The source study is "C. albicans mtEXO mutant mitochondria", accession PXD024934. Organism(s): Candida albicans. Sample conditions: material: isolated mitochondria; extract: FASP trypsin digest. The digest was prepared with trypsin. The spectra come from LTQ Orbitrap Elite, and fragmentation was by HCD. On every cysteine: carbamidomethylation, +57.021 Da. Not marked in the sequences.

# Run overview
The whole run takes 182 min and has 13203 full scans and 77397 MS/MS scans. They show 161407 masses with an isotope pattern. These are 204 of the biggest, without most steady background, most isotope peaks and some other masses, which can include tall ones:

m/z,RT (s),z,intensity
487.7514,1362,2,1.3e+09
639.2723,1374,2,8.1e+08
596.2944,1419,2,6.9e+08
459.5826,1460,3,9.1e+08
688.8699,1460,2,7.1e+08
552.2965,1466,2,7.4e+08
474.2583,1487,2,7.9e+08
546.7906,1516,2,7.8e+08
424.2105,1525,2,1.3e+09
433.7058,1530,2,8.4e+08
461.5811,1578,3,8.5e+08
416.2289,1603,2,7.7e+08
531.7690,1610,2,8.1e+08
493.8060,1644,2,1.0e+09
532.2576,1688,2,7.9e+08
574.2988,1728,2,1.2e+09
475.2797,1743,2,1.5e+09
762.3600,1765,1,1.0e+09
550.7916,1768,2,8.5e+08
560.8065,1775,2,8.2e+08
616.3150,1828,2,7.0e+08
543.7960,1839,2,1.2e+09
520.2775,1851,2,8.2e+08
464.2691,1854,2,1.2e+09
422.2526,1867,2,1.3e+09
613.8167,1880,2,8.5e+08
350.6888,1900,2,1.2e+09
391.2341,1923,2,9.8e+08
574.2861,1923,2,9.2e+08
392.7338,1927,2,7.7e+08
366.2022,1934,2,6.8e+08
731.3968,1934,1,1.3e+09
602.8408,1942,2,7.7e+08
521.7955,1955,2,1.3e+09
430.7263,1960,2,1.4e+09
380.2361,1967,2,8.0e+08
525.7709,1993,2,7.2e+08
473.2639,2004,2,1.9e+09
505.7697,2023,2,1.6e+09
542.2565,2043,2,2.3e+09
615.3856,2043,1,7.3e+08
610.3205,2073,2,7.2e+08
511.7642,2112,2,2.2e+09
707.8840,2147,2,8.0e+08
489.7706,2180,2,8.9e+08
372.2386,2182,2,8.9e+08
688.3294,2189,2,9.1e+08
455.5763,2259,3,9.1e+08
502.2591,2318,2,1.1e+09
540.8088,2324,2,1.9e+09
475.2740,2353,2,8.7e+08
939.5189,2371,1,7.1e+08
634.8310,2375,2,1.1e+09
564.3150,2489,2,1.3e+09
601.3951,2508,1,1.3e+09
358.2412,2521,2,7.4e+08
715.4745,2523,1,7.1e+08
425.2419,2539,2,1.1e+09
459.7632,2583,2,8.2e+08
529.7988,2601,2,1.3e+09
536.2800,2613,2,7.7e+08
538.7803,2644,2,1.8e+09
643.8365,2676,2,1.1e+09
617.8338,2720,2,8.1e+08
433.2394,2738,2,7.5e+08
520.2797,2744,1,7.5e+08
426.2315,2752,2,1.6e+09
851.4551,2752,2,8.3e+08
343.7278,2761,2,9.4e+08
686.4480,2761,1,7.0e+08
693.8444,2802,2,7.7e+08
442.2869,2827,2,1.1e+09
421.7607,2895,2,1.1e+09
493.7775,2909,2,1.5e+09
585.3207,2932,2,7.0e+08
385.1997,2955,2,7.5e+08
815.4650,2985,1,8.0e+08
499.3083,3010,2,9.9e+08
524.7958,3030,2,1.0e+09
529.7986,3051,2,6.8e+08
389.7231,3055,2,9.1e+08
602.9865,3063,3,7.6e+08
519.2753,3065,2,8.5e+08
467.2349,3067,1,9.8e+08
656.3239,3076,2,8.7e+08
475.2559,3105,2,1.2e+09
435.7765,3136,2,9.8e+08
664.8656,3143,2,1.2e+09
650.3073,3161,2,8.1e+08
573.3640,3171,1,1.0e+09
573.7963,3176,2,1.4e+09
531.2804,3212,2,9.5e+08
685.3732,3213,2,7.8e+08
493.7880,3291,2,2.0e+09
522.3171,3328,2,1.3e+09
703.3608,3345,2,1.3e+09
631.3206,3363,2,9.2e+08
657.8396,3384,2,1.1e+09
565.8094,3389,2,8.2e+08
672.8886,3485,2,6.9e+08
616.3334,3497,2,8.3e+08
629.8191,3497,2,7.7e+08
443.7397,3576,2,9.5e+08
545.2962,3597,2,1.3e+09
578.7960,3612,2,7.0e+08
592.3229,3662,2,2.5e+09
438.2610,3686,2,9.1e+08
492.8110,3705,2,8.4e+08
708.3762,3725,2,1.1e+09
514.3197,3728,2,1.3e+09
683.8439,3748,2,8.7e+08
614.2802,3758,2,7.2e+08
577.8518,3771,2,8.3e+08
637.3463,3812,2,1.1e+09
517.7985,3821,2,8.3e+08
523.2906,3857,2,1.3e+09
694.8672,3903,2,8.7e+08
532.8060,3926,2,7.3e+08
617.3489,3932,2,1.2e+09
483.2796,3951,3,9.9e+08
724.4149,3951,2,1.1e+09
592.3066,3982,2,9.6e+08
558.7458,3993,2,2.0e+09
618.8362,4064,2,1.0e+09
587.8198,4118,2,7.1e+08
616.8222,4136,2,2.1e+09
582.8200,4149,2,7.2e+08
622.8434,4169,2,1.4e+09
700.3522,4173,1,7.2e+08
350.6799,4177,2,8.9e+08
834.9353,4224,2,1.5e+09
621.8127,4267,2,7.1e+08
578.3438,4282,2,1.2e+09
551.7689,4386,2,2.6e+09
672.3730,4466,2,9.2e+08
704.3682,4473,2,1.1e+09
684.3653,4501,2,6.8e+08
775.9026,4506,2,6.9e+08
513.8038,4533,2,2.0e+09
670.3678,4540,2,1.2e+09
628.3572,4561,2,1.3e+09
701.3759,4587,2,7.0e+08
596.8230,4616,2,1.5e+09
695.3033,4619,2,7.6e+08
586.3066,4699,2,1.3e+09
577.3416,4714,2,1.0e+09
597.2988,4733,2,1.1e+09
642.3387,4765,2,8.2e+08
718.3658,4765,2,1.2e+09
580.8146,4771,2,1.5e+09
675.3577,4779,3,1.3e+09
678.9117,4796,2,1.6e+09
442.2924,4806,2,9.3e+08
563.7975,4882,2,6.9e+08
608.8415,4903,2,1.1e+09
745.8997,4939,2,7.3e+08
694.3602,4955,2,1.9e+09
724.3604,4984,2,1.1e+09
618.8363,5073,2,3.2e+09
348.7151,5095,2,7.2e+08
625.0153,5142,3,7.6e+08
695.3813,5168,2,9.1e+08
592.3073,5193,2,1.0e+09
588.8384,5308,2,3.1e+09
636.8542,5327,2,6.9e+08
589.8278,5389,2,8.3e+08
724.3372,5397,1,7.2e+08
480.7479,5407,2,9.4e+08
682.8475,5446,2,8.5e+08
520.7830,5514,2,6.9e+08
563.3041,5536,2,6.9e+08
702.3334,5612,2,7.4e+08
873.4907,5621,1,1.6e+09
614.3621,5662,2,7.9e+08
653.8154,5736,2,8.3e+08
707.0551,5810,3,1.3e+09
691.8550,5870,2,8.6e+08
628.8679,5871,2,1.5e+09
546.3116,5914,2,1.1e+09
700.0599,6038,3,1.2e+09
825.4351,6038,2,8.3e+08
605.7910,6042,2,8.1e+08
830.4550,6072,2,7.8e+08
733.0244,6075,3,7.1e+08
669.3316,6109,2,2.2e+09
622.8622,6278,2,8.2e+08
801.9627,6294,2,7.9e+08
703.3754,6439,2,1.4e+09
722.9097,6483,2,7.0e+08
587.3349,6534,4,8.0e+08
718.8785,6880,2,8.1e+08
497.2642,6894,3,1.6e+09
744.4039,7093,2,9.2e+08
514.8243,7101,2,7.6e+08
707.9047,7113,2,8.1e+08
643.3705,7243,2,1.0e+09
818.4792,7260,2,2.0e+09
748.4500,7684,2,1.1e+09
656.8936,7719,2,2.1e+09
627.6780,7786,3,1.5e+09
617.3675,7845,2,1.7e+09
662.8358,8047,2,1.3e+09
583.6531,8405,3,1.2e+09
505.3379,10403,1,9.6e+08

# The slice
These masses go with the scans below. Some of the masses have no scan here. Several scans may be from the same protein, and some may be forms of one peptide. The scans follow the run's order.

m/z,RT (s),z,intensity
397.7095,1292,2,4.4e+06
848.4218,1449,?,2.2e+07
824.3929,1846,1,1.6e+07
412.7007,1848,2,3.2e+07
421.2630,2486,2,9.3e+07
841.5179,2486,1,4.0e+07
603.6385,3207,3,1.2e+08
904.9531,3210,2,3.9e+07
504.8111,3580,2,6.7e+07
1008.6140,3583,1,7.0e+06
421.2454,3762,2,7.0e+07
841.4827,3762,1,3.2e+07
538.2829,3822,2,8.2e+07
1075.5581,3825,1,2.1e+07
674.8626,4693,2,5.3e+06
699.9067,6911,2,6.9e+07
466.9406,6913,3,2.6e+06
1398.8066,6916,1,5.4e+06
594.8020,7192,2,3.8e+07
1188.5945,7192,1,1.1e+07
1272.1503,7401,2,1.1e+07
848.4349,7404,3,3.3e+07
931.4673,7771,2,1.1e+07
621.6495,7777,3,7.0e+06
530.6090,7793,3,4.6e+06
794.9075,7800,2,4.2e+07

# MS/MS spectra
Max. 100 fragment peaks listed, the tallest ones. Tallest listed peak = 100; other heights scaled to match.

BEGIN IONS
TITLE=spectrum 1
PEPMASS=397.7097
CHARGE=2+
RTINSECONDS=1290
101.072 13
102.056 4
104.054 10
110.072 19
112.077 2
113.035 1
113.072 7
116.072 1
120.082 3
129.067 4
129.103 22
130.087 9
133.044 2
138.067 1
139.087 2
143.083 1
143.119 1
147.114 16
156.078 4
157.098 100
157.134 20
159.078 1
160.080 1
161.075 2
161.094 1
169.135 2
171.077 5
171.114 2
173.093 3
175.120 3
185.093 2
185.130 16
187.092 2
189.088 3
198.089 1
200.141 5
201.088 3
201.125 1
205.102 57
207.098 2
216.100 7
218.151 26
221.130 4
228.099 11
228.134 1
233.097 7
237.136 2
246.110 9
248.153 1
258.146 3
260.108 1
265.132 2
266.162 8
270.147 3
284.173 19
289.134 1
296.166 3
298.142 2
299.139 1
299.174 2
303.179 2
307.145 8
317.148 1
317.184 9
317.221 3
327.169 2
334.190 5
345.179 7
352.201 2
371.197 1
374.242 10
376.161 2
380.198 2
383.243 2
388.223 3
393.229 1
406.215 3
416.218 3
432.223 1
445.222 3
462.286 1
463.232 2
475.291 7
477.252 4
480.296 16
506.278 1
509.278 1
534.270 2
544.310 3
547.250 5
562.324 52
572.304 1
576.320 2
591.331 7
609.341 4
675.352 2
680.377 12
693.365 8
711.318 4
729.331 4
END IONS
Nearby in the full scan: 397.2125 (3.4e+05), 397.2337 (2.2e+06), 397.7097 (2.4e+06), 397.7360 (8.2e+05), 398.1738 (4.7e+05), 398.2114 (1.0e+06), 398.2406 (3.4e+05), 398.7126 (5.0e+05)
Peaks accounted for: 147.114 y1 +K; 218.151 y2 +A; 317.221 y3 +V; 374.242 y4 +G; 475.291 y5 +T; 562.324 y6 +S; 693.365 y7 +M; 233.097 b2 +TM; 129.103 y1-H2O; 130.087 y1-NH3; 200.141 y2-H2O; 201.125 y2-NH3; 544.310 y6-H2O; 675.352 y7-H2O; 205.102 a2; 228.099 int STG-H2O; 228.134 int GVA; 246.110 int STG; 258.146 int TGV; 345.179 int STGV; 104.054 imm. M
Top candidate: TMSTGVAK [99%]
From: Small ribosomal subunit protein uS7m (CAALFM_C505250CA, Q5AK02)
Looks chimeric with: LAEPVHK (2+), giving 185.130 b2; 284.173 y2; 383.243 y3; 480.296 y4; 609.341 y5; 680.377 y6

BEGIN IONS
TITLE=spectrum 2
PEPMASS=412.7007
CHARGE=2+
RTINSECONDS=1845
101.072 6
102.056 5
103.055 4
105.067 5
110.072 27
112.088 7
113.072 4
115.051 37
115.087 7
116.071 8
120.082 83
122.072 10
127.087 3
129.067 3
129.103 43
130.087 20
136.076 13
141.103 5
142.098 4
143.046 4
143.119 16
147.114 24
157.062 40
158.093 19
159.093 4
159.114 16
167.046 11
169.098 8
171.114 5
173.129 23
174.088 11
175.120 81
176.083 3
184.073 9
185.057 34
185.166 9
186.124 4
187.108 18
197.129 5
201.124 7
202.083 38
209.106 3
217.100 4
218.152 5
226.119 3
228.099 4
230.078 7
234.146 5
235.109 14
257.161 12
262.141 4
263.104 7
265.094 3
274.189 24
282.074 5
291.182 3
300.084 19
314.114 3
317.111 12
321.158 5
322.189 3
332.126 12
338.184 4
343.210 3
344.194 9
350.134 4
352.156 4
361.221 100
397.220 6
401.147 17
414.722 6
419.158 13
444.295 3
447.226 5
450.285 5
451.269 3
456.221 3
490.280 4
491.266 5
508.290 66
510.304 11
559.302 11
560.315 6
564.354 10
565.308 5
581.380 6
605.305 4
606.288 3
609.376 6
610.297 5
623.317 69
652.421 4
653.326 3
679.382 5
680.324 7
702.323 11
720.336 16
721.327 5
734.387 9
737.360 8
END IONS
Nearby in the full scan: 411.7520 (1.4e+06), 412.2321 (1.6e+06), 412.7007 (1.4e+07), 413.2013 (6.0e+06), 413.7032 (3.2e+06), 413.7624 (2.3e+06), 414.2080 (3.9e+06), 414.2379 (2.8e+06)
Peaks accounted for: 175.120 y1 +R; 274.189 y2 +V; 361.221 y3 +S; 508.290 y4 +F; 623.317 y5 +D; 737.360 y6 +N; 202.083 b2 +SN; 317.111 b3 +D; 158.093 y1-NH3; 257.161 y2-NH3; 343.210 y3-H2O; 344.194 y3-NH3; 490.280 y4-H2O; 491.266 y4-NH3; 605.305 y5-H2O; 606.288 y5-NH3; 720.336 y6-NH3; 184.073 b2-H2O; 185.057 b2-NH3; 300.084 b3-NH3; 174.088 a2; 159.114 int SV-CO; 169.098 int SV-H2O; 187.108 int SV; 217.100 int FS-H2O; 230.078 int ND; 235.109 int FS; 263.104 int DF; 332.126 int DFS-H2O; 350.134 int DFS; 112.088 imm. R-NH3; 120.082 imm. F
Top candidate: SNDFSVR [99%]
From: Small ribosomal subunit protein uS7m (CAALFM_C505250CA, Q5AK02)

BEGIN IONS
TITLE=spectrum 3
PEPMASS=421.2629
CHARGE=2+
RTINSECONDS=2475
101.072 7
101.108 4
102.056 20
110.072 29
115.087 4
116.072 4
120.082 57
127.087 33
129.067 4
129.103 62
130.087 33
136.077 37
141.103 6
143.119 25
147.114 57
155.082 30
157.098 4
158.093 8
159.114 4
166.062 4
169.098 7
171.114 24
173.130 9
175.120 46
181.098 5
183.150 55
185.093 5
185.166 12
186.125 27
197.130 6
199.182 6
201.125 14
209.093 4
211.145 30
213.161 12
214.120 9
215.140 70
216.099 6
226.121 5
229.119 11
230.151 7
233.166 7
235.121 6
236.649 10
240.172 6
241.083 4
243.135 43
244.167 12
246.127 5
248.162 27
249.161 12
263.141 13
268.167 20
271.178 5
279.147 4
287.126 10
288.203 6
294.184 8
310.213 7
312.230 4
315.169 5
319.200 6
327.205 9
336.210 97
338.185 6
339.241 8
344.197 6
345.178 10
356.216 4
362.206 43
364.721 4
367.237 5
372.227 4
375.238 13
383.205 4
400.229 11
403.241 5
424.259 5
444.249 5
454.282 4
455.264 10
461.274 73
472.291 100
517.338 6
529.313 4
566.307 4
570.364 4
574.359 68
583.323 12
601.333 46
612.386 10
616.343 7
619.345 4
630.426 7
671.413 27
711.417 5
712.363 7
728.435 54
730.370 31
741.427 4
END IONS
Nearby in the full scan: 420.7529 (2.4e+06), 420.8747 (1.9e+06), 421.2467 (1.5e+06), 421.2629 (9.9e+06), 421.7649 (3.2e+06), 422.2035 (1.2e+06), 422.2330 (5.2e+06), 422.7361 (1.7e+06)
Peaks accounted for: 147.114 y1 +K; 248.162 y2 +T; 362.206 y3 +N; 461.274 y4 +V; 574.359 y5 +L; 671.413 y6 +P; 336.210 y6^2+; 728.435 y7 +G; 364.721 y7^2+; 171.114 b2 +LG; 268.167 b3 +P; 129.103 y1-H2O; 130.087 y1-NH3; 230.151 y2-H2O; 344.197 y3-H2O; 345.178 y3-NH3; 444.249 y4-NH3; 327.205 y6-H2O^2+; 143.119 a2; 240.172 a3; 310.213 int PLV; 315.169 int VNT; 367.237 int GPLV; 424.259 int PLVN; 101.108 imm. K
Top candidate: LGPLVNTK [99%]
From: Small ribosomal subunit protein uS7m (CAALFM_C505250CA, Q5AK02)

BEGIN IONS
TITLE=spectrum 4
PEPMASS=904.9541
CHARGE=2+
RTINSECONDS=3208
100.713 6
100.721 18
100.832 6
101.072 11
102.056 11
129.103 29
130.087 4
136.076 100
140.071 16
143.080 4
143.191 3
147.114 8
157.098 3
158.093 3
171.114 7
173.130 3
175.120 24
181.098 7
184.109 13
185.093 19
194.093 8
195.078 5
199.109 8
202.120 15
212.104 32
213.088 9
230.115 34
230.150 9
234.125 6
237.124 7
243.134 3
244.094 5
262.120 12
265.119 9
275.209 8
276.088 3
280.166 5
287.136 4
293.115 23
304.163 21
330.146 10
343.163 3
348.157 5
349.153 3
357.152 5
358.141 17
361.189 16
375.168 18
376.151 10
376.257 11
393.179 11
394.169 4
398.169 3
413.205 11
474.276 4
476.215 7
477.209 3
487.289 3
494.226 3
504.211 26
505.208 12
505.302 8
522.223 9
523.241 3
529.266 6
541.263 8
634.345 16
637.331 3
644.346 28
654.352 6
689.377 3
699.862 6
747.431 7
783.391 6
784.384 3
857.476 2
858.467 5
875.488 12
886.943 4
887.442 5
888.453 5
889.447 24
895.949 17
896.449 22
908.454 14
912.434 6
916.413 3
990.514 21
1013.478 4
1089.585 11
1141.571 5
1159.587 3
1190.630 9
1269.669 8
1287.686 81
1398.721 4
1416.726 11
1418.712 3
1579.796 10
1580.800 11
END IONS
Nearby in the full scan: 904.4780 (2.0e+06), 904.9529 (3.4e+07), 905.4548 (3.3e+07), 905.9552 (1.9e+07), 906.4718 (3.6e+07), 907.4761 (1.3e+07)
Peaks accounted for: 147.114 y1 +K; 275.209 y2 +K; 376.257 y3 +T; 505.302 y4 +E; 634.345 y5 +E; 747.431 y6 +I; 875.488 y7 +Q; 990.514 y8 +D; 1089.585 y9 +V; 1190.630 y10 +T; 1287.686 y11 +P; 644.346 y11^2+; 1416.726 y12 +E; 1579.796 y13 +Y; 230.115 b2 +QT; 393.179 b3 +Y; 522.223 b4 +E; 129.103 y1-H2O; 130.087 y1-NH3; 487.289 y4-H2O; 857.476 y7-H2O; 858.467 y7-NH3; 1269.669 y11-H2O; 1398.721 y12-H2O; 699.862 y12-H2O^2+; 212.104 b2-H2O; 213.088 b2-NH3; 375.168 b3-H2O; 376.151 b3-NH3; 504.211 b4-H2O; 916.413 b8-H2O; 101.072 a1; 202.120 a2; 494.226 a4; 895.949 precursor-H2O^2+; 896.449 precursor-NH3^2+; 171.114 int PT-CO; 181.098 int PT-H2O; 199.109 int PT; 230.150 int TK; 237.124 int TY-CO; 243.134 int IE; 244.094 int DQ; 265.119 int TY; 293.115 int YE; 343.163 int VDQ; 413.205 int PTVD; 541.263 int PTVDQ; 654.352 int PTVDQI; 102.056 imm. E; 136.076 imm. Y; 1580.800 y13 iso1
Top candidate: QTYEPTVDQIEETKK [99%]
From: Small ribosomal subunit protein uS7m (CAALFM_C505250CA, Q5AK02)

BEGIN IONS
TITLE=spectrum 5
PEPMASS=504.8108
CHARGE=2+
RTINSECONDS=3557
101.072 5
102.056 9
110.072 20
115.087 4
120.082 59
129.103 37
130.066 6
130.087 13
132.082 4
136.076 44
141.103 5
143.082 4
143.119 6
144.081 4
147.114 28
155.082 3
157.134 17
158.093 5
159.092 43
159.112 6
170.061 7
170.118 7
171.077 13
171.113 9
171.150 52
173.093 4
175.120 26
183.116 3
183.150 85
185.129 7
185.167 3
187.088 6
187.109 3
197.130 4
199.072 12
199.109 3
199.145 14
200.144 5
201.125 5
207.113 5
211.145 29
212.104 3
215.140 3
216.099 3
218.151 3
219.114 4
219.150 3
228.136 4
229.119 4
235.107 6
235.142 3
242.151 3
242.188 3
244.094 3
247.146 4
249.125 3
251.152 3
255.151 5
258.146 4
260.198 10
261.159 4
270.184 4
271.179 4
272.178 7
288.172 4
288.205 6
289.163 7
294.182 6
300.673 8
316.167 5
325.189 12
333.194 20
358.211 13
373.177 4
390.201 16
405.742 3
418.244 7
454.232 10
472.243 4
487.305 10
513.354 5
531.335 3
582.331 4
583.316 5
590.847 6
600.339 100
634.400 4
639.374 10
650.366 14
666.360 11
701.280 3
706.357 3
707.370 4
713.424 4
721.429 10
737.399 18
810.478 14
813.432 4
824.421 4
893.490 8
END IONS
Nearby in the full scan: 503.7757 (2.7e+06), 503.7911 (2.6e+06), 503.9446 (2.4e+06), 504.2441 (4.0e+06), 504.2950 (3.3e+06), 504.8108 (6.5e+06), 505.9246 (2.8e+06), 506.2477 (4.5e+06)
Peaks accounted for: 147.114 y1 +K; 390.201 y3 +NE; 600.339 y5 +PL; 300.673 y5^2+; 713.424 y6 +I; 810.478 y7 +P; 405.742 y7^2+; 199.145 b2 +VV; 129.103 y1-H2O; 130.087 y1-NH3; 258.146 y2-H2O; 373.177 y3-NH3; 582.331 y5-H2O; 583.316 y5-NH3; 171.150 a2; 325.189 int PLN; 454.232 int PLNE; 102.056 imm. E
Top candidate: VVPIPLNEK [99%]
From: Small ribosomal subunit protein uS7m (CAALFM_C505250CA, Q5AK02)

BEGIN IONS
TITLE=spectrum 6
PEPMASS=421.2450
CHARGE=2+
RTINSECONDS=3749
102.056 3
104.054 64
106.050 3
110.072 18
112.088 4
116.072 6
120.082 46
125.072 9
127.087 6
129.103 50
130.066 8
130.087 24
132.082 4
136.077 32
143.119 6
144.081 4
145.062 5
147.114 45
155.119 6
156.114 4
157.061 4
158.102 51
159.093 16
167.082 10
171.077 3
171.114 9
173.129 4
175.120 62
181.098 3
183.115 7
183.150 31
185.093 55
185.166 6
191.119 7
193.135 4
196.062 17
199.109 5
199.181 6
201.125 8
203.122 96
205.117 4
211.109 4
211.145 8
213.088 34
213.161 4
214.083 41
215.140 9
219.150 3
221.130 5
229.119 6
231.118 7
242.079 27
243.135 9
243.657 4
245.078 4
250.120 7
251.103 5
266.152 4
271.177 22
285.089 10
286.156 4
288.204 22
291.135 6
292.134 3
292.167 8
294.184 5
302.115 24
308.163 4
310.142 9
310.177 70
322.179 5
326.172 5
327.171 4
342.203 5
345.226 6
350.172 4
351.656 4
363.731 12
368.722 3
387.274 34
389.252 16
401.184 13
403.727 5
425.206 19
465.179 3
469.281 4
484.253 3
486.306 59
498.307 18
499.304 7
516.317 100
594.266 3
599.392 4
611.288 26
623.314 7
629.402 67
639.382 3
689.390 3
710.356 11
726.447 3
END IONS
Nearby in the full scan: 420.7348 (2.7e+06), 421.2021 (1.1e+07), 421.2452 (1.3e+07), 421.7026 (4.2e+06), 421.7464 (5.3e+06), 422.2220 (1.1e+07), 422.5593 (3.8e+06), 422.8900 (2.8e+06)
Peaks accounted for: 175.120 y1 +R; 288.204 y2 +L; 387.274 y3 +V; 516.317 y4 +E; 629.402 y5 +I; 363.731 y6^2+ +P; 213.088 b2 +DP; 326.172 b3 +I; 271.177 y2-NH3; 498.307 y4-H2O; 308.163 b3-H2O; 185.093 a2; 342.203 int IEV; 102.056 imm. E; 112.088 imm. R-NH3
Top candidate: DPIEVLR [99%]
From: Small ribosomal subunit protein uS7m (CAALFM_C505250CA, Q5AK02)

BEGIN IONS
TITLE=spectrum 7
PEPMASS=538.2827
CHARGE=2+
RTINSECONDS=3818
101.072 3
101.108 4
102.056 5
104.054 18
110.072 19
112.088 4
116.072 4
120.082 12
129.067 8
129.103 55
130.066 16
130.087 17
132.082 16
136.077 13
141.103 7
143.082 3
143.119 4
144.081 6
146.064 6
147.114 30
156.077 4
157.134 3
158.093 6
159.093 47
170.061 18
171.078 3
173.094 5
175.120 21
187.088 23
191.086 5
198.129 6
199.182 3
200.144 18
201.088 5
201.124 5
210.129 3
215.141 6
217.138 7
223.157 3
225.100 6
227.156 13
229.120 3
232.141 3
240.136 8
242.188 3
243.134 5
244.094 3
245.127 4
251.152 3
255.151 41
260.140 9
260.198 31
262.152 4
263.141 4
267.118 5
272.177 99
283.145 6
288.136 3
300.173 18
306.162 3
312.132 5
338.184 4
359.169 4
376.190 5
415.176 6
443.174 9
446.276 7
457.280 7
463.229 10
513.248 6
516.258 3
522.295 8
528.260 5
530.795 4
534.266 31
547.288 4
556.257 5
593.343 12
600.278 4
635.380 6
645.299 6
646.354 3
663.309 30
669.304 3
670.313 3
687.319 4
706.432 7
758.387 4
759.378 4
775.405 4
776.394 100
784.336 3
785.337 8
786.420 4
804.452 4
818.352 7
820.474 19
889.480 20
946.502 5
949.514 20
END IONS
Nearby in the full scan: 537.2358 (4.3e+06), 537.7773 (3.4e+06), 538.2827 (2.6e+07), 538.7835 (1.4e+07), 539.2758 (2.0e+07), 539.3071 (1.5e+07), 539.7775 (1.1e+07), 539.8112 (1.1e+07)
Peaks accounted for: 175.120 y1 +R; 262.152 y2 +S; 463.229 y4 +SN; 534.266 y5 +A; 663.309 y6 +E; 776.394 y7 +L; 889.480 y8 +I; 300.173 b2 +WI; 158.093 y1-NH3; 245.127 y2-NH3; 359.169 y3-NH3; 516.258 y5-H2O; 645.299 y6-H2O; 758.387 y7-H2O; 272.177 a2; 102.056 imm. E; 112.088 imm. R-NH3; 159.093 imm. W
Top candidate: WILEASNSR [99%]
From: Small ribosomal subunit protein uS7m (CAALFM_C505250CA, Q5AK02)
Looks chimeric with: MSSHIFDLK (2+), giving 147.114 y1; 260.198 y2; 443.174 b4; 522.295 y4; 556.257 b5; 635.380 y5; 818.352 b7; 946.502 y8

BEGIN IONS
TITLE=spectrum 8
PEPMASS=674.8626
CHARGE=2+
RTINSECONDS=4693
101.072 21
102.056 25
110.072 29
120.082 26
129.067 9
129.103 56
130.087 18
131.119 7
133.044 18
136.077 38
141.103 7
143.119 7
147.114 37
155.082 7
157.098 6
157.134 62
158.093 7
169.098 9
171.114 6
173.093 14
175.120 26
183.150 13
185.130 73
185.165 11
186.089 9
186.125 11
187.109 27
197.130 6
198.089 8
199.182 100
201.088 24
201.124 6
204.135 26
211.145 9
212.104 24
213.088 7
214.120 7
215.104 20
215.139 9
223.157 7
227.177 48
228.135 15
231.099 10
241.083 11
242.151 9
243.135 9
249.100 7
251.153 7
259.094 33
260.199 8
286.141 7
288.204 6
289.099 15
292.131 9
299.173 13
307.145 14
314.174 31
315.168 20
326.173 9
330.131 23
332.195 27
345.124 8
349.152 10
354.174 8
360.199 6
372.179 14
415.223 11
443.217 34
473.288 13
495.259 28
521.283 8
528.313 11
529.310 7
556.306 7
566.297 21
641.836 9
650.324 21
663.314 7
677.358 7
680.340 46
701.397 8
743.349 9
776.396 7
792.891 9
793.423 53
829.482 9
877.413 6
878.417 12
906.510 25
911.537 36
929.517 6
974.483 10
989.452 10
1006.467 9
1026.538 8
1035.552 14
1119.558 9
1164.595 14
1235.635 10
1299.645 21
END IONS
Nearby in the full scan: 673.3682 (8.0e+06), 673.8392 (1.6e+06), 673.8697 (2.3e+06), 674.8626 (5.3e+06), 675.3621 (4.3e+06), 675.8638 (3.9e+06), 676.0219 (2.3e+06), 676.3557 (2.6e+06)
Peaks accounted for: 147.114 y1 +K; 204.135 y2 +G; 332.195 y3 +Q; 495.259 y4 +Y; 566.297 y5 +A; 680.340 y6 +N; 793.423 y7 +I; 906.510 y8 +I; 1035.552 y9 +E; 1164.595 y10 +E; 1235.635 y11 +A; 185.130 b2 +LA; 314.174 b3 +E; 443.217 b4 +E; 556.306 b5 +I; 129.103 y1-H2O; 130.087 y1-NH3; 186.125 y2-H2O; 187.109 y2-NH3; 315.168 y3-NH3; 663.314 y6-NH3; 776.396 y7-NH3; 157.134 a2; 415.223 a4; 299.173 int INA; 330.131 int AEE; 349.152 int NAY; 372.179 int EEI; 101.072 imm. Q; 102.056 imm. E; 136.077 imm. Y
Top candidate: LAEEIINAYQGK [99%]
From: Small ribosomal subunit protein uS7m (CAALFM_C505250CA, Q5AK02)

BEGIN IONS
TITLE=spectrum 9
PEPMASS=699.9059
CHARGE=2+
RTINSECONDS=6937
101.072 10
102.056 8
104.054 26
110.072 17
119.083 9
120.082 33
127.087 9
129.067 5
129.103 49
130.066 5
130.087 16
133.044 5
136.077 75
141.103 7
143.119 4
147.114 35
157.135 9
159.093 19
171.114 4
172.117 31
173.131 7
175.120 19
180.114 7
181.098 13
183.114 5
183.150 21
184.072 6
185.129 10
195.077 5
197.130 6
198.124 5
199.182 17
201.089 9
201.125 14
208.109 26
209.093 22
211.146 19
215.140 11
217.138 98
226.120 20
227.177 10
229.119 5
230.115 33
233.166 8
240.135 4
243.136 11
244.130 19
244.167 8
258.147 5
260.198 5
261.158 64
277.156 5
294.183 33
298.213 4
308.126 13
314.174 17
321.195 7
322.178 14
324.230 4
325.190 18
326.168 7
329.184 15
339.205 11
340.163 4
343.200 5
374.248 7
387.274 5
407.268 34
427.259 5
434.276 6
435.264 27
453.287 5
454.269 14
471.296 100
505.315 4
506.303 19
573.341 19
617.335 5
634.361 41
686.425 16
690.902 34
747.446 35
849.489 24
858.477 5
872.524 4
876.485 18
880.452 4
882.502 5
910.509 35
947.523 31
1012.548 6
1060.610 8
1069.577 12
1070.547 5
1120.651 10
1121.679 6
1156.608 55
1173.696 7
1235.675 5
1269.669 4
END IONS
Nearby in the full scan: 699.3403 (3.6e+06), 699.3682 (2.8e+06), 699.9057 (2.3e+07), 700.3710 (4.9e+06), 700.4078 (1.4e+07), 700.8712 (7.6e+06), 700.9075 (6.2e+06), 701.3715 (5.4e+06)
Peaks accounted for: 147.114 y1 +K; 261.158 y2 +N; 471.296 y4 +PL; 634.361 y5 +Y; 747.446 y6 +I; 876.485 y7 +E; 947.523 y8 +A; 1060.610 y9 +L; 1173.696 y10 +L; 226.120 b2 +QP; 339.205 b3 +L; 129.103 y1-H2O; 130.087 y1-NH3; 244.130 y2-NH3; 453.287 y4-H2O; 454.269 y4-NH3; 617.335 y5-NH3; 858.477 y7-H2O; 208.109 b2-H2O; 209.093 b2-NH3; 321.195 b3-H2O; 322.178 b3-NH3; 434.276 b4-H2O; 435.264 b4-NH3; 505.315 b5-H2O; 506.303 b5-NH3; 910.509 b8-H2O; 1120.651 b10-H2O; 1235.675 b11-NH3; 101.072 a1; 198.124 a2; 690.902 precursor-H2O^2+; 157.135 int LA-CO; 183.150 int PL-CO; 185.129 int LA; 199.182 int LL-CO; 201.089 int AE; 211.146 int PL; 215.140 int EI-CO; 227.177 int LL; 243.136 int EI; 277.156 int IY; 298.213 int LLA; 314.174 int LAE; 324.230 int PLL; 325.190 int PLN; 427.259 int LLAE; 102.056 imm. E; 136.077 imm. Y
Top candidate: QPLLAEIYPLNK [99%]
From: Small ribosomal subunit protein uS7m (CAALFM_C505250CA, Q5AK02)
Looks chimeric with: MISGYYLGEVLR (2+), giving 175.120 y1; 387.274 y3; 573.341 y5; 686.425 y6; 849.489 y7; 1012.548 y8; 1069.577 y9; 1156.608 y10

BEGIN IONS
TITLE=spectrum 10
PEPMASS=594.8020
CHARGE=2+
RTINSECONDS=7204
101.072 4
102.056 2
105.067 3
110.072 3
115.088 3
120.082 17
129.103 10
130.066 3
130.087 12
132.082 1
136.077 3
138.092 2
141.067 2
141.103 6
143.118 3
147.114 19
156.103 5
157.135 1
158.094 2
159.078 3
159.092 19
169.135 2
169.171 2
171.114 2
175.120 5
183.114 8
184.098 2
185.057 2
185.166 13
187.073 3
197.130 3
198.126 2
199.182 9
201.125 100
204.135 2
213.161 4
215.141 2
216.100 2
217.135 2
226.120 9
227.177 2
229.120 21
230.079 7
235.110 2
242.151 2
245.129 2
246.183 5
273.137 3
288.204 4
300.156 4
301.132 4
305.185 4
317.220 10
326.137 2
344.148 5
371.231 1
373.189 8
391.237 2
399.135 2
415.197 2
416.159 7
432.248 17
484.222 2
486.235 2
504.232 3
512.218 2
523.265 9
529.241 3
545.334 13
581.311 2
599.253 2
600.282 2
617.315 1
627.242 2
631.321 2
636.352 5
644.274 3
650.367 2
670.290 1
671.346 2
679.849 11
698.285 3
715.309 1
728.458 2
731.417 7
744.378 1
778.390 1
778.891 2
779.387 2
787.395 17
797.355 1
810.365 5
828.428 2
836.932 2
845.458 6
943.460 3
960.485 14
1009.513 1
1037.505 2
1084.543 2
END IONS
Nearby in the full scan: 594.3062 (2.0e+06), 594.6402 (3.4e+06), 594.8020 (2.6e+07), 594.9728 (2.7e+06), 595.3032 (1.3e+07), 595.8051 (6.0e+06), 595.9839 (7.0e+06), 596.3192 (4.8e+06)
Peaks accounted for: 147.114 y1 +K; 246.183 y2 +V; 317.220 y3 +A; 432.248 y4 +D; 545.334 y5 +I; 731.417 y6 +W; 845.458 y7 +N; 960.485 y8 +D; 229.120 b2 +DL; 344.148 b3 +D; 644.274 b5 +NW; 129.103 y1-H2O; 130.087 y1-NH3; 828.428 y7-NH3; 943.460 y8-NH3; 326.137 b3-H2O; 627.242 b5-NH3; 201.125 a2; 143.118 int AV-CO; 159.078 int DA-CO; 171.114 int AV; 187.073 int DA; 230.079 int DN; 273.137 int NW-CO; 300.156 int IDA; 301.132 int NW; 416.159 int DNW; 486.235 int WIDA; 529.241 int LDNW; 159.092 imm. W
Top candidate: DLDNWIDAVK [99%]
From: Small ribosomal subunit protein uS7m (CAALFM_C505250CA, Q5AK02)

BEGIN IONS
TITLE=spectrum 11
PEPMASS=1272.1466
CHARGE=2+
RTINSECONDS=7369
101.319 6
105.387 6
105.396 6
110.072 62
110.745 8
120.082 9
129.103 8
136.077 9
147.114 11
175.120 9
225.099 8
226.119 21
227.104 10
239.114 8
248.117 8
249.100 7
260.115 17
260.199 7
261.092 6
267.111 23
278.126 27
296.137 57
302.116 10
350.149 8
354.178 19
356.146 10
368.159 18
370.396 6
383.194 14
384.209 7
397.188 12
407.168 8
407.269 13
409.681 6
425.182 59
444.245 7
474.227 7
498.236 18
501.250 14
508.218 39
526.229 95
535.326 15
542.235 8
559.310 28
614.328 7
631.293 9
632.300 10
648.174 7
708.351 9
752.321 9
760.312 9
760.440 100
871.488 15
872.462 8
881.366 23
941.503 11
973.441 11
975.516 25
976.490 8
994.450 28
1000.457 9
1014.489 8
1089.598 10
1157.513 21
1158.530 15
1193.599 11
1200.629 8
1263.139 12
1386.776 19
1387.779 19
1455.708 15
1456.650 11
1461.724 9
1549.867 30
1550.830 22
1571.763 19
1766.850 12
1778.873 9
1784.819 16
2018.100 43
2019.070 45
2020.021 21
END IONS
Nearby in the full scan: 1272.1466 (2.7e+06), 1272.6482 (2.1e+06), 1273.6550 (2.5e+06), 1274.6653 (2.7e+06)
Peaks accounted for: 147.114 y1 +K; 260.199 y2 +L; 407.269 y3 +F; 535.326 y4 +Q; 760.440 y6 +PQ; 975.516 y8 +SQ; 1386.776 y12; 1549.867 y13 +Y; 296.137 b3 +ASH; 425.182 b4 +E; 526.229 b5 +T; 752.321 b7 +PE; 881.366 b8 +E; 994.450 b9 +I; 1157.513 b10 +Y; 129.103 y1-H2O; 278.126 b3-H2O; 407.168 b4-H2O; 508.218 b5-H2O; 1766.850 b16-NH3; 498.236 a5; 1263.139 precursor-H2O^2+; 225.099 int SH; 226.119 int QP; 227.104 int PE; 239.114 int HE-CO; 249.100 int HE-H2O; 267.111 int HE; 350.149 int HET-H2O; 354.178 int QPQ; 356.146 int PEE; 368.159 int HET; 501.250 int PQQF; 614.328 int PQQFL; 110.072 imm. H; 120.082 imm. F; 136.077 imm. Y; 1387.779 y12 iso1
Top candidate: ASHETPEEIYLGQLSQPQQFLK [99%]
From: Small ribosomal subunit protein uS7m (CAALFM_C505250CA, Q5AK02)

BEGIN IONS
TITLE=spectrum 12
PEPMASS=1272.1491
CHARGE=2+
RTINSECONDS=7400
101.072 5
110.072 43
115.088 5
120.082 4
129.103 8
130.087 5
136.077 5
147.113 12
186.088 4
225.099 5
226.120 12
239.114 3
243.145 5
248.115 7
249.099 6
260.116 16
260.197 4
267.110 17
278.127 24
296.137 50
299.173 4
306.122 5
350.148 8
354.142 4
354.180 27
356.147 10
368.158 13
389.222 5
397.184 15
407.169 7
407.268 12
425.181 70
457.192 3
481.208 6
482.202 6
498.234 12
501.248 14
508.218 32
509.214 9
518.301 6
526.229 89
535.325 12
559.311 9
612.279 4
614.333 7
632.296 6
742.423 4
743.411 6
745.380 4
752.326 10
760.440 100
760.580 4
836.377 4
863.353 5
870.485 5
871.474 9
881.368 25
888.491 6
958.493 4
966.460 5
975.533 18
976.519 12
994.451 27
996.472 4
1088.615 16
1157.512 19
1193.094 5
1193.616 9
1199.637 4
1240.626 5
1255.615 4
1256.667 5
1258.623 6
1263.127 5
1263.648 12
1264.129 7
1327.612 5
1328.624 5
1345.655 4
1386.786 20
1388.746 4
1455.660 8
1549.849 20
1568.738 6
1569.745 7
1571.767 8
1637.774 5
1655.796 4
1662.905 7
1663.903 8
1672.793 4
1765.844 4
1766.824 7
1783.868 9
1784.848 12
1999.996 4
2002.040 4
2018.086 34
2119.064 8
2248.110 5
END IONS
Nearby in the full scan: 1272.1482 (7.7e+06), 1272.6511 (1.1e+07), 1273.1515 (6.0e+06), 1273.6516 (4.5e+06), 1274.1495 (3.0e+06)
The same precursor as scan 11. The peaks in common include scan 11's y1, y2, y3, y4, y6, y8, y12 and y13.
Peaks accounted for: 147.113 y1 +K; 260.197 y2 +L; 407.268 y3 +F; 535.325 y4 +Q; 760.440 y6 +PQ; 888.491 y7 +Q; 975.533 y8 +S; 1088.615 y9 +L; 1386.786 y12 +LGQ; 1549.849 y13 +Y; 1662.905 y14 +I; 2018.086 y17 +PEE; 1193.094 y20^2+ +HET; 296.137 b3 +ASH; 425.181 b4 +E; 526.229 b5 +T; 752.326 b7 +PE; 881.368 b8 +E; 994.451 b9 +I; 1157.512 b10 +Y; 1327.612 b12 +LG; 1455.660 b13 +Q; 1568.738 b14 +L; 1655.796 b15 +S; 1783.868 b16 +Q; 129.103 y1-H2O; 130.087 y1-NH3; 518.301 y4-NH3; 743.411 y6-NH3; 871.474 y7-NH3; 958.493 y8-NH3; 1199.637 y10-NH3; 1256.667 y11-NH3; 278.127 b3-H2O; 407.169 b4-H2O; 508.218 b5-H2O; 863.353 b8-H2O; 1637.774 b15-H2O; 1765.844 b16-H2O; 1766.824 b16-NH3; 996.472 b18-NH3^2+; 397.184 a4; 498.234 a5; 966.460 a9; 1263.127 precursor-H2O^2+; 1263.648 precursor-NH3^2+; 186.088 int GQ; 225.099 int SH; 226.120 int QP; 239.114 int HE-CO; 249.099 int HE-H2O; 267.110 int HE; 299.173 int LGQ; 350.148 int HET-H2O; 354.142 int SHE; 354.180 int QPQ; 356.147 int PEE; 368.158 int HET; 389.222 int QFL; 457.192 int ETPE; 501.248 int PQQF; 614.333 int PQQFL; 632.296 int PEEIY; 745.380 int PEEIYL; 101.072 imm. Q; 110.072 imm. H; 120.082 imm. F; 136.077 imm. Y; 1328.624 b12 iso1; 1569.745 b14 iso1; 1663.903 y14 iso1
Top candidate: ASHETPEEIYLGQLSQPQQFLK [99%]
From: Small ribosomal subunit protein uS7m (CAALFM_C505250CA, Q5AK02)

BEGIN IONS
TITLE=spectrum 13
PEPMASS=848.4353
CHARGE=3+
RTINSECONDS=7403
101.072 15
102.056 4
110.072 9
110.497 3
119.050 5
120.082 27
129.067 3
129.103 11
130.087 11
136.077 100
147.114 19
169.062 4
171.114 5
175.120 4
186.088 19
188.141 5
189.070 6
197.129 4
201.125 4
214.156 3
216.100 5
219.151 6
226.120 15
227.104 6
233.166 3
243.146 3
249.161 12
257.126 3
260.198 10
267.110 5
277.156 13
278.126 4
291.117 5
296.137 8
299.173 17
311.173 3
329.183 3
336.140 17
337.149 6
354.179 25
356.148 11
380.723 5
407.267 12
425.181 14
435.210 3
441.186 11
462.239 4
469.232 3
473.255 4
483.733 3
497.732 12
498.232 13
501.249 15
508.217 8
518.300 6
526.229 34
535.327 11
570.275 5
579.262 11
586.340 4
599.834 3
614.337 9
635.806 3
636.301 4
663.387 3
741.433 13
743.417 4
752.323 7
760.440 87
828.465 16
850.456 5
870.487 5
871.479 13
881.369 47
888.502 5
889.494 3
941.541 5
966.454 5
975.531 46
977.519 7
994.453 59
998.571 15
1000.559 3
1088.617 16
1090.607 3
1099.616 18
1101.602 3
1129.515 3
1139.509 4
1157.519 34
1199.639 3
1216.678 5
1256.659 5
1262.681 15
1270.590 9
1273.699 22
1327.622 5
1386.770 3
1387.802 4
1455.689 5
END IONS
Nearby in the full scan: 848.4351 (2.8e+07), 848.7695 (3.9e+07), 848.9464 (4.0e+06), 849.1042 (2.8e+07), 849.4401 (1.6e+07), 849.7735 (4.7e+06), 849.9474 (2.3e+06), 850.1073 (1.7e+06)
Same neutral mass as scan 12, at another charge and at about the same time. Recurring here: scan 12's y2, y3, y4, y6, y7, y8, y9 and y12.
Peaks accounted for: 147.114 y1 +K; 260.198 y2 +L; 407.267 y3 +F; 535.327 y4 +Q; 663.387 y5 +Q; 760.440 y6 +P; 380.723 y6^2+; 888.502 y7 +Q; 975.531 y8 +S; 1088.617 y9 +L; 1216.678 y10 +Q; 1273.699 y11 +G; 1386.770 y12 +L; 296.137 b3 +ASH; 425.181 b4 +E; 526.229 b5 +T; 752.323 b7 +PE; 881.369 b8 +E; 441.186 b8^2+; 994.453 b9 +I; 497.732 b9^2+; 1157.519 b10 +Y; 579.262 b10^2+; 635.806 b11^2+ +L; 1327.622 b12 +G; 1455.689 b13 +Q; 129.103 y1-H2O; 130.087 y1-NH3; 518.300 y4-NH3; 743.417 y6-NH3; 871.479 y7-NH3; 1199.639 y10-NH3; 599.834 y10-H2O^2+; 278.126 b3-H2O; 508.217 b5-H2O; 1139.509 b10-H2O; 498.232 a5; 966.454 a9; 171.114 int LG; 186.088 int GQ; 201.125 int LS; 216.100 int SQ; 226.120 int QP; 227.104 int PE; 249.161 int IY-CO; 257.126 int QQ; 267.110 int HE; 277.156 int IY; 299.173 int LGQ; 311.173 int QLS-H2O; 329.183 int QLS; 354.179 int QPQ; 356.148 int PEE; 462.239 int YLGQ; 469.232 int PEEI; 501.249 int PQQF; 614.337 int PQQFL; 101.072 imm. Q; 102.056 imm. E; 110.072 imm. H; 120.082 imm. F; 136.077 imm. Y
Top candidate: ASHETPEEIYLGQLSQPQQFLK [99%]
From: Small ribosomal subunit protein uS7m (CAALFM_C505250CA, Q5AK02)
Looks chimeric with: GMFVYTGLSPEQVIR (2+), giving 175.120 y1; 189.070 b2; 336.140 b3; 435.210 b4; 741.433 y6; 828.465 y7; 941.541 y8; 998.571 y9; 1099.616 y10; 1262.681 y11

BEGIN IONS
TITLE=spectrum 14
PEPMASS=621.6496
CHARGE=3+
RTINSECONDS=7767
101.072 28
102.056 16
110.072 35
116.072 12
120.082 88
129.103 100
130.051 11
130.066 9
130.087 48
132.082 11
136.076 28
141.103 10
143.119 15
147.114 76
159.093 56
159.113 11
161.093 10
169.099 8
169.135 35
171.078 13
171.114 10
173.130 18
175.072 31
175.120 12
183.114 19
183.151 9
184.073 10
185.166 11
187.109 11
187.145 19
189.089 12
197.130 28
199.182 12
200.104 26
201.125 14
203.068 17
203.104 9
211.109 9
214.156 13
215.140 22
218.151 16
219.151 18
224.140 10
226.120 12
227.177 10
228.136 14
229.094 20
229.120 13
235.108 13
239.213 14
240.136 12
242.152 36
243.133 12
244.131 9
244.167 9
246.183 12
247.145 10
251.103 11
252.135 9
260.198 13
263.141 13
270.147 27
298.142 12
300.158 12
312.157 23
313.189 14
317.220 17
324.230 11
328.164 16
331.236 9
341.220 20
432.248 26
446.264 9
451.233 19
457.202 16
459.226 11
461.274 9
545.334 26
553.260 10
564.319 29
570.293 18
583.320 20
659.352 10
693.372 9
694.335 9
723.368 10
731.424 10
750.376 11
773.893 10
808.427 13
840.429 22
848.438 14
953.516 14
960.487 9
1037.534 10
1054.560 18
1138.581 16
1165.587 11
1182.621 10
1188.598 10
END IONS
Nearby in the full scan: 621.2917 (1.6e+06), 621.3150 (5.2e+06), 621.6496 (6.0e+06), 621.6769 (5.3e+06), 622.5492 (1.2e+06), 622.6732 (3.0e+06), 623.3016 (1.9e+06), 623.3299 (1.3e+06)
Peaks accounted for: 147.114 y1 +K; 246.183 y2 +V; 317.220 y3 +A; 159.113 y3^2+; 432.248 y4 +D; 545.334 y5 +I; 960.487 y8 +DNW; 1188.598 y10 +DL; 723.368 y12^2+ +EK; 773.893 y13^2+ +T; 203.068 b2 +DS; 129.103 y1-H2O; 130.087 y1-NH3; 298.142 b3-H2O; 175.072 a2; 300.158 int IDA; 102.056 imm. E; 159.093 imm. W
Top candidate: DSITEKDLDNWIDAVK via the M+1 peak [99%]
From: Small ribosomal subunit protein uS7m (CAALFM_C505250CA, Q5AK02)

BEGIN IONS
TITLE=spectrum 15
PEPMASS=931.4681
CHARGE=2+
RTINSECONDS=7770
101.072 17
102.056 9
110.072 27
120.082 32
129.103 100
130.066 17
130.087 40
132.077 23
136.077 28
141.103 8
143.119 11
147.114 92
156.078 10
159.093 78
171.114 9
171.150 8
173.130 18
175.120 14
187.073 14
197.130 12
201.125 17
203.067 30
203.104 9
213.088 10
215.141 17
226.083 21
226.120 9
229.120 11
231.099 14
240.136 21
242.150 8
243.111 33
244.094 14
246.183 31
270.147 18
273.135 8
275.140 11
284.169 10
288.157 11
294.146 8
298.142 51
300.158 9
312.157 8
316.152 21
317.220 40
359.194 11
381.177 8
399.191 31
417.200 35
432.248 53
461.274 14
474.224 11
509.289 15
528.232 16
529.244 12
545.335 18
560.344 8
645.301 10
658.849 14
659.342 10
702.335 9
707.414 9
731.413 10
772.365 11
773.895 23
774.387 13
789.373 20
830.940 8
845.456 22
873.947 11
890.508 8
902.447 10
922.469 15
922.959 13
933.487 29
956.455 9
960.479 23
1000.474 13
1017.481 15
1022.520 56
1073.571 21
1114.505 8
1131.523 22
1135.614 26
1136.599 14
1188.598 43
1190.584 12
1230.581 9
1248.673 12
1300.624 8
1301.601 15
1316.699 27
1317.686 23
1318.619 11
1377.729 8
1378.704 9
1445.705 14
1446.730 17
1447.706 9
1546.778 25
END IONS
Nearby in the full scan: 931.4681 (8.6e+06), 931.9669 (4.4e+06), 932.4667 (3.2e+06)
Compared with scan 10, this peptide measures about 673.33 Da heavier. Shared peaks include that scan's y1, y2, y3, y4, y5, y6, y7 and y8. Shifted by that mass: that scan's b2 to 902.447 (b8 here), b3 to 1017.481 (b9 here).
Peaks accounted for: 147.114 y1 +K; 246.183 y2 +V; 317.220 y3 +A; 432.248 y4 +D; 545.335 y5 +I; 731.413 y6 +W; 845.456 y7 +N; 960.479 y8 +D; 1073.571 y9 +L; 1188.598 y10 +D; 1316.699 y11 +K; 658.849 y11^2+; 1546.778 y13 +TE; 773.895 y13^2+; 873.947 y15^2+ +SI; 203.067 b2 +DS; 316.152 b3 +I; 417.200 b4 +T; 789.373 b7 +EKD; 902.447 b8 +L; 1017.481 b9 +D; 1131.523 b10 +N; 129.103 y1-H2O; 130.087 y1-NH3; 298.142 b3-H2O; 399.191 b4-H2O; 528.232 b5-H2O; 1114.505 b10-NH3; 288.157 a3; 922.469 precursor-H2O^2+; 922.959 precursor-NH3^2+; 143.119 int AV-CO; 171.114 int AV; 173.130 int SI-CO; 187.073 int DA; 197.130 int IT-H2O; 201.125 int SI; 203.104 int TE-CO; 213.088 int TE-H2O; 215.141 int IT; 229.120 int DL; 231.099 int TE; 300.158 int IDA; 359.194 int TEK; 474.224 int TEKD; 529.244 int LDNW; 102.056 imm. E; 159.093 imm. W
Top candidate: DSITEKDLDNWIDAVK [99%]
From: Small ribosomal subunit protein uS7m (CAALFM_C505250CA, Q5AK02)

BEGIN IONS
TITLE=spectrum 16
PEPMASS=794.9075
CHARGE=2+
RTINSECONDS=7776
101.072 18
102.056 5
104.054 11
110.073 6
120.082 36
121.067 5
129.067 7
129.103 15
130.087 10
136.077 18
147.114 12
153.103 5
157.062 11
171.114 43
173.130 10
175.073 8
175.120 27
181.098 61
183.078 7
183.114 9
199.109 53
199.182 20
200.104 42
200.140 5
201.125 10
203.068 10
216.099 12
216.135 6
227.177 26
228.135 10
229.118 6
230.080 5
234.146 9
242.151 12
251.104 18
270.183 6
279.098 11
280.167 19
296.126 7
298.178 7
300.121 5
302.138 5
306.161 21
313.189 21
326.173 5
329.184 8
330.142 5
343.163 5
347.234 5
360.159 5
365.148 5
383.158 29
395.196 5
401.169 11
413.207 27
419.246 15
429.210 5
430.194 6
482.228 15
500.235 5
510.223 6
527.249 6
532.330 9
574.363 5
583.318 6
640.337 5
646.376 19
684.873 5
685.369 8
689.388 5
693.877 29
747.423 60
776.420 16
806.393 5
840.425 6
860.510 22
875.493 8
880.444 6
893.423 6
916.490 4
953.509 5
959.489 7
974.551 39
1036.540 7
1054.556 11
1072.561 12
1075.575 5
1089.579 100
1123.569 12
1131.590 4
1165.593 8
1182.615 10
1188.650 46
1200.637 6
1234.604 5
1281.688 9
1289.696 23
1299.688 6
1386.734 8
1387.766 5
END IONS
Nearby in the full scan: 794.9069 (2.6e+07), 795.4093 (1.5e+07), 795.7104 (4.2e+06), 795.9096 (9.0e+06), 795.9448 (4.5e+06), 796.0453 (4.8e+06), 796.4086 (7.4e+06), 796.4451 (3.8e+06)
Peaks accounted for: 175.120 y1 +R; 306.161 y2 +M; 419.246 y3 +I; 532.330 y4 +L; 646.376 y5 +N; 747.423 y6 +T; 860.510 y7 +L; 974.551 y8 +N; 1089.579 y9 +D; 1188.650 y10 +V; 1289.696 y11 +T; 693.877 y12^2+ +P; 203.068 b2 +SD; 300.121 b3 +P; 401.169 b4 +T; 500.235 b5 +V; 1072.561 y9-NH3; 684.873 y12-H2O^2+; 685.369 y12-NH3^2+; 383.158 b4-H2O; 482.228 b5-H2O; 175.073 a2; 280.167 int PTV-H2O; 298.178 int PTV; 329.184 int NLT; 343.163 int DNL; 413.207 int DPTV; 430.194 int TVDN; 527.249 int PTVDN; 640.337 int PTVDNL; 104.054 imm. M
Top candidate: SDPTVDNLTNLIMR [99%]
From: Small ribosomal subunit protein uS7m (CAALFM_C505250CA, Q5AK02)

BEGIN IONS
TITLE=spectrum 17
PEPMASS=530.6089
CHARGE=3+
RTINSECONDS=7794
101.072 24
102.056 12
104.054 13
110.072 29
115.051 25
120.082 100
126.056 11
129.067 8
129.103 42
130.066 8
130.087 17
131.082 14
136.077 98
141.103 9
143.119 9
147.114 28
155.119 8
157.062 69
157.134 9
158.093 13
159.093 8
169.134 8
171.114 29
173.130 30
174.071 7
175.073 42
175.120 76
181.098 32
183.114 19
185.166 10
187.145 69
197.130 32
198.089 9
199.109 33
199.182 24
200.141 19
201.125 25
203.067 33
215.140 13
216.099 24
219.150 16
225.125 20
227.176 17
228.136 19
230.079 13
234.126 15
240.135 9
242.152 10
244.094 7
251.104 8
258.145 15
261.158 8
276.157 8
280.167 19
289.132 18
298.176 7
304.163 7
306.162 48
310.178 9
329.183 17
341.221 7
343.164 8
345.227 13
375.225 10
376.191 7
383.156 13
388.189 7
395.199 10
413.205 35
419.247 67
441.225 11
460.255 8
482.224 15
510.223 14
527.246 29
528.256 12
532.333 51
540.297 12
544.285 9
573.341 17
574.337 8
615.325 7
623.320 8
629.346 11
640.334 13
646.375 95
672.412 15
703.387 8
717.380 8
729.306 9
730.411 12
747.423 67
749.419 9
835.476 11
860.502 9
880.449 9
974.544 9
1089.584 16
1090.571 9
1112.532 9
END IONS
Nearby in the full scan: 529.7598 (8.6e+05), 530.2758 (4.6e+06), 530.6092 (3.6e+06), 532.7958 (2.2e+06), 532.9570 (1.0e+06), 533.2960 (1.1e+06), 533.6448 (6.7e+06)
Peaks accounted for: 175.120 y1 +R; 306.162 y2 +M; 419.247 y3 +I; 532.333 y4 +L; 646.375 y5 +N; 747.423 y6 +T; 860.502 y7 +L; 974.544 y8 +N; 1089.584 y9 +D; 203.067 b2 +SD; 729.306 b7; 158.093 y1-NH3; 289.132 y2-NH3; 629.346 y5-NH3; 383.156 b4-H2O; 482.224 b5-H2O; 175.073 a2; 280.167 int PTV-H2O; 298.176 int PTV; 329.183 int NLT; 341.221 int NLI; 343.164 int DNL; 413.205 int DPTV; 527.246 int PTVDN; 640.334 int PTVDNL; 104.054 imm. M
Top candidate: SDPTVDNLTNLIMR via the M+1 peak [99%]
From: Small ribosomal subunit protein uS7m (CAALFM_C505250CA, Q5AK02)

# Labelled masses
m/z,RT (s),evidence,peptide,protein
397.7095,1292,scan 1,TMSTGVAK,Small ribosomal subunit protein uS7m (Q5AK02)
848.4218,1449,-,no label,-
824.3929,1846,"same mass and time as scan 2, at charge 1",SNDFSVR,Small ribosomal subunit protein uS7m (Q5AK02)
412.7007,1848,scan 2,SNDFSVR,Small ribosomal subunit protein uS7m (Q5AK02)
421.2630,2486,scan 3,LGPLVNTK,Small ribosomal subunit protein uS7m (Q5AK02)
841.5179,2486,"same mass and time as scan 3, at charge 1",LGPLVNTK,Small ribosomal subunit protein uS7m (Q5AK02)
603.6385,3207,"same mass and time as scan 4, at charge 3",QTYEPTVDQIEETKK,Small ribosomal subunit protein uS7m (Q5AK02)
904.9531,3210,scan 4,QTYEPTVDQIEETKK,Small ribosomal subunit protein uS7m (Q5AK02)
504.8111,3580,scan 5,VVPIPLNEK,Small ribosomal subunit protein uS7m (Q5AK02)
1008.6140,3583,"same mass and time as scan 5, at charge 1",VVPIPLNEK,Small ribosomal subunit protein uS7m (Q5AK02)
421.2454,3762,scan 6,DPIEVLR,Small ribosomal subunit protein uS7m (Q5AK02)
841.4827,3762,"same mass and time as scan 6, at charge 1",DPIEVLR,Small ribosomal subunit protein uS7m (Q5AK02)
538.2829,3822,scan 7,WILEASNSR,Small ribosomal subunit protein uS7m (Q5AK02)
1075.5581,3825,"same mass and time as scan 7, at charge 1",WILEASNSR,Small ribosomal subunit protein uS7m (Q5AK02)
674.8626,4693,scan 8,LAEEIINAYQGK,Small ribosomal subunit protein uS7m (Q5AK02)
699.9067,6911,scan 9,QPLLAEIYPLNK,Small ribosomal subunit protein uS7m (Q5AK02)
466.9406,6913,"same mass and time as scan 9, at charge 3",QPLLAEIYPLNK,Small ribosomal subunit protein uS7m (Q5AK02)
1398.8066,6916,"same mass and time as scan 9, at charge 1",QPLLAEIYPLNK,Small ribosomal subunit protein uS7m (Q5AK02)
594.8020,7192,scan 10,DLDNWIDAVK,Small ribosomal subunit protein uS7m (Q5AK02)
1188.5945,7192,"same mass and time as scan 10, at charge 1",DLDNWIDAVK,Small ribosomal subunit protein uS7m (Q5AK02)
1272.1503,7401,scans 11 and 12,ASHETPEEIYLGQLSQPQQFLK,Small ribosomal subunit protein uS7m (Q5AK02)
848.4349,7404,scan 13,ASHETPEEIYLGQLSQPQQFLK,Small ribosomal subunit protein uS7m (Q5AK02)
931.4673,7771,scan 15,DSITEKDLDNWIDAVK,Small ribosomal subunit protein uS7m (Q5AK02)
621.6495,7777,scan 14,DSITEKDLDNWIDAVK via the M+1 peak,Small ribosomal subunit protein uS7m (Q5AK02)
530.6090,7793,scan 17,SDPTVDNLTNLIMR via the M+1 peak,Small ribosomal subunit protein uS7m (Q5AK02)
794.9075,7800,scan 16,SDPTVDNLTNLIMR,Small ribosomal subunit protein uS7m (Q5AK02)

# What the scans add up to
- Scans 1, 2, 3, 4, 5, 6, 7, 8, 9, 10, 11, 12, 13, 14, 15, 16 and 17: 13 peptides of Small ribosomal subunit protein uS7m (CAALFM_C505250CA, Q5AK02). These scans cover residues 35-62, 69-105, 115-128, 153-159, 165-180, 183-191, 200-208 and 210-228 of its 251 residues.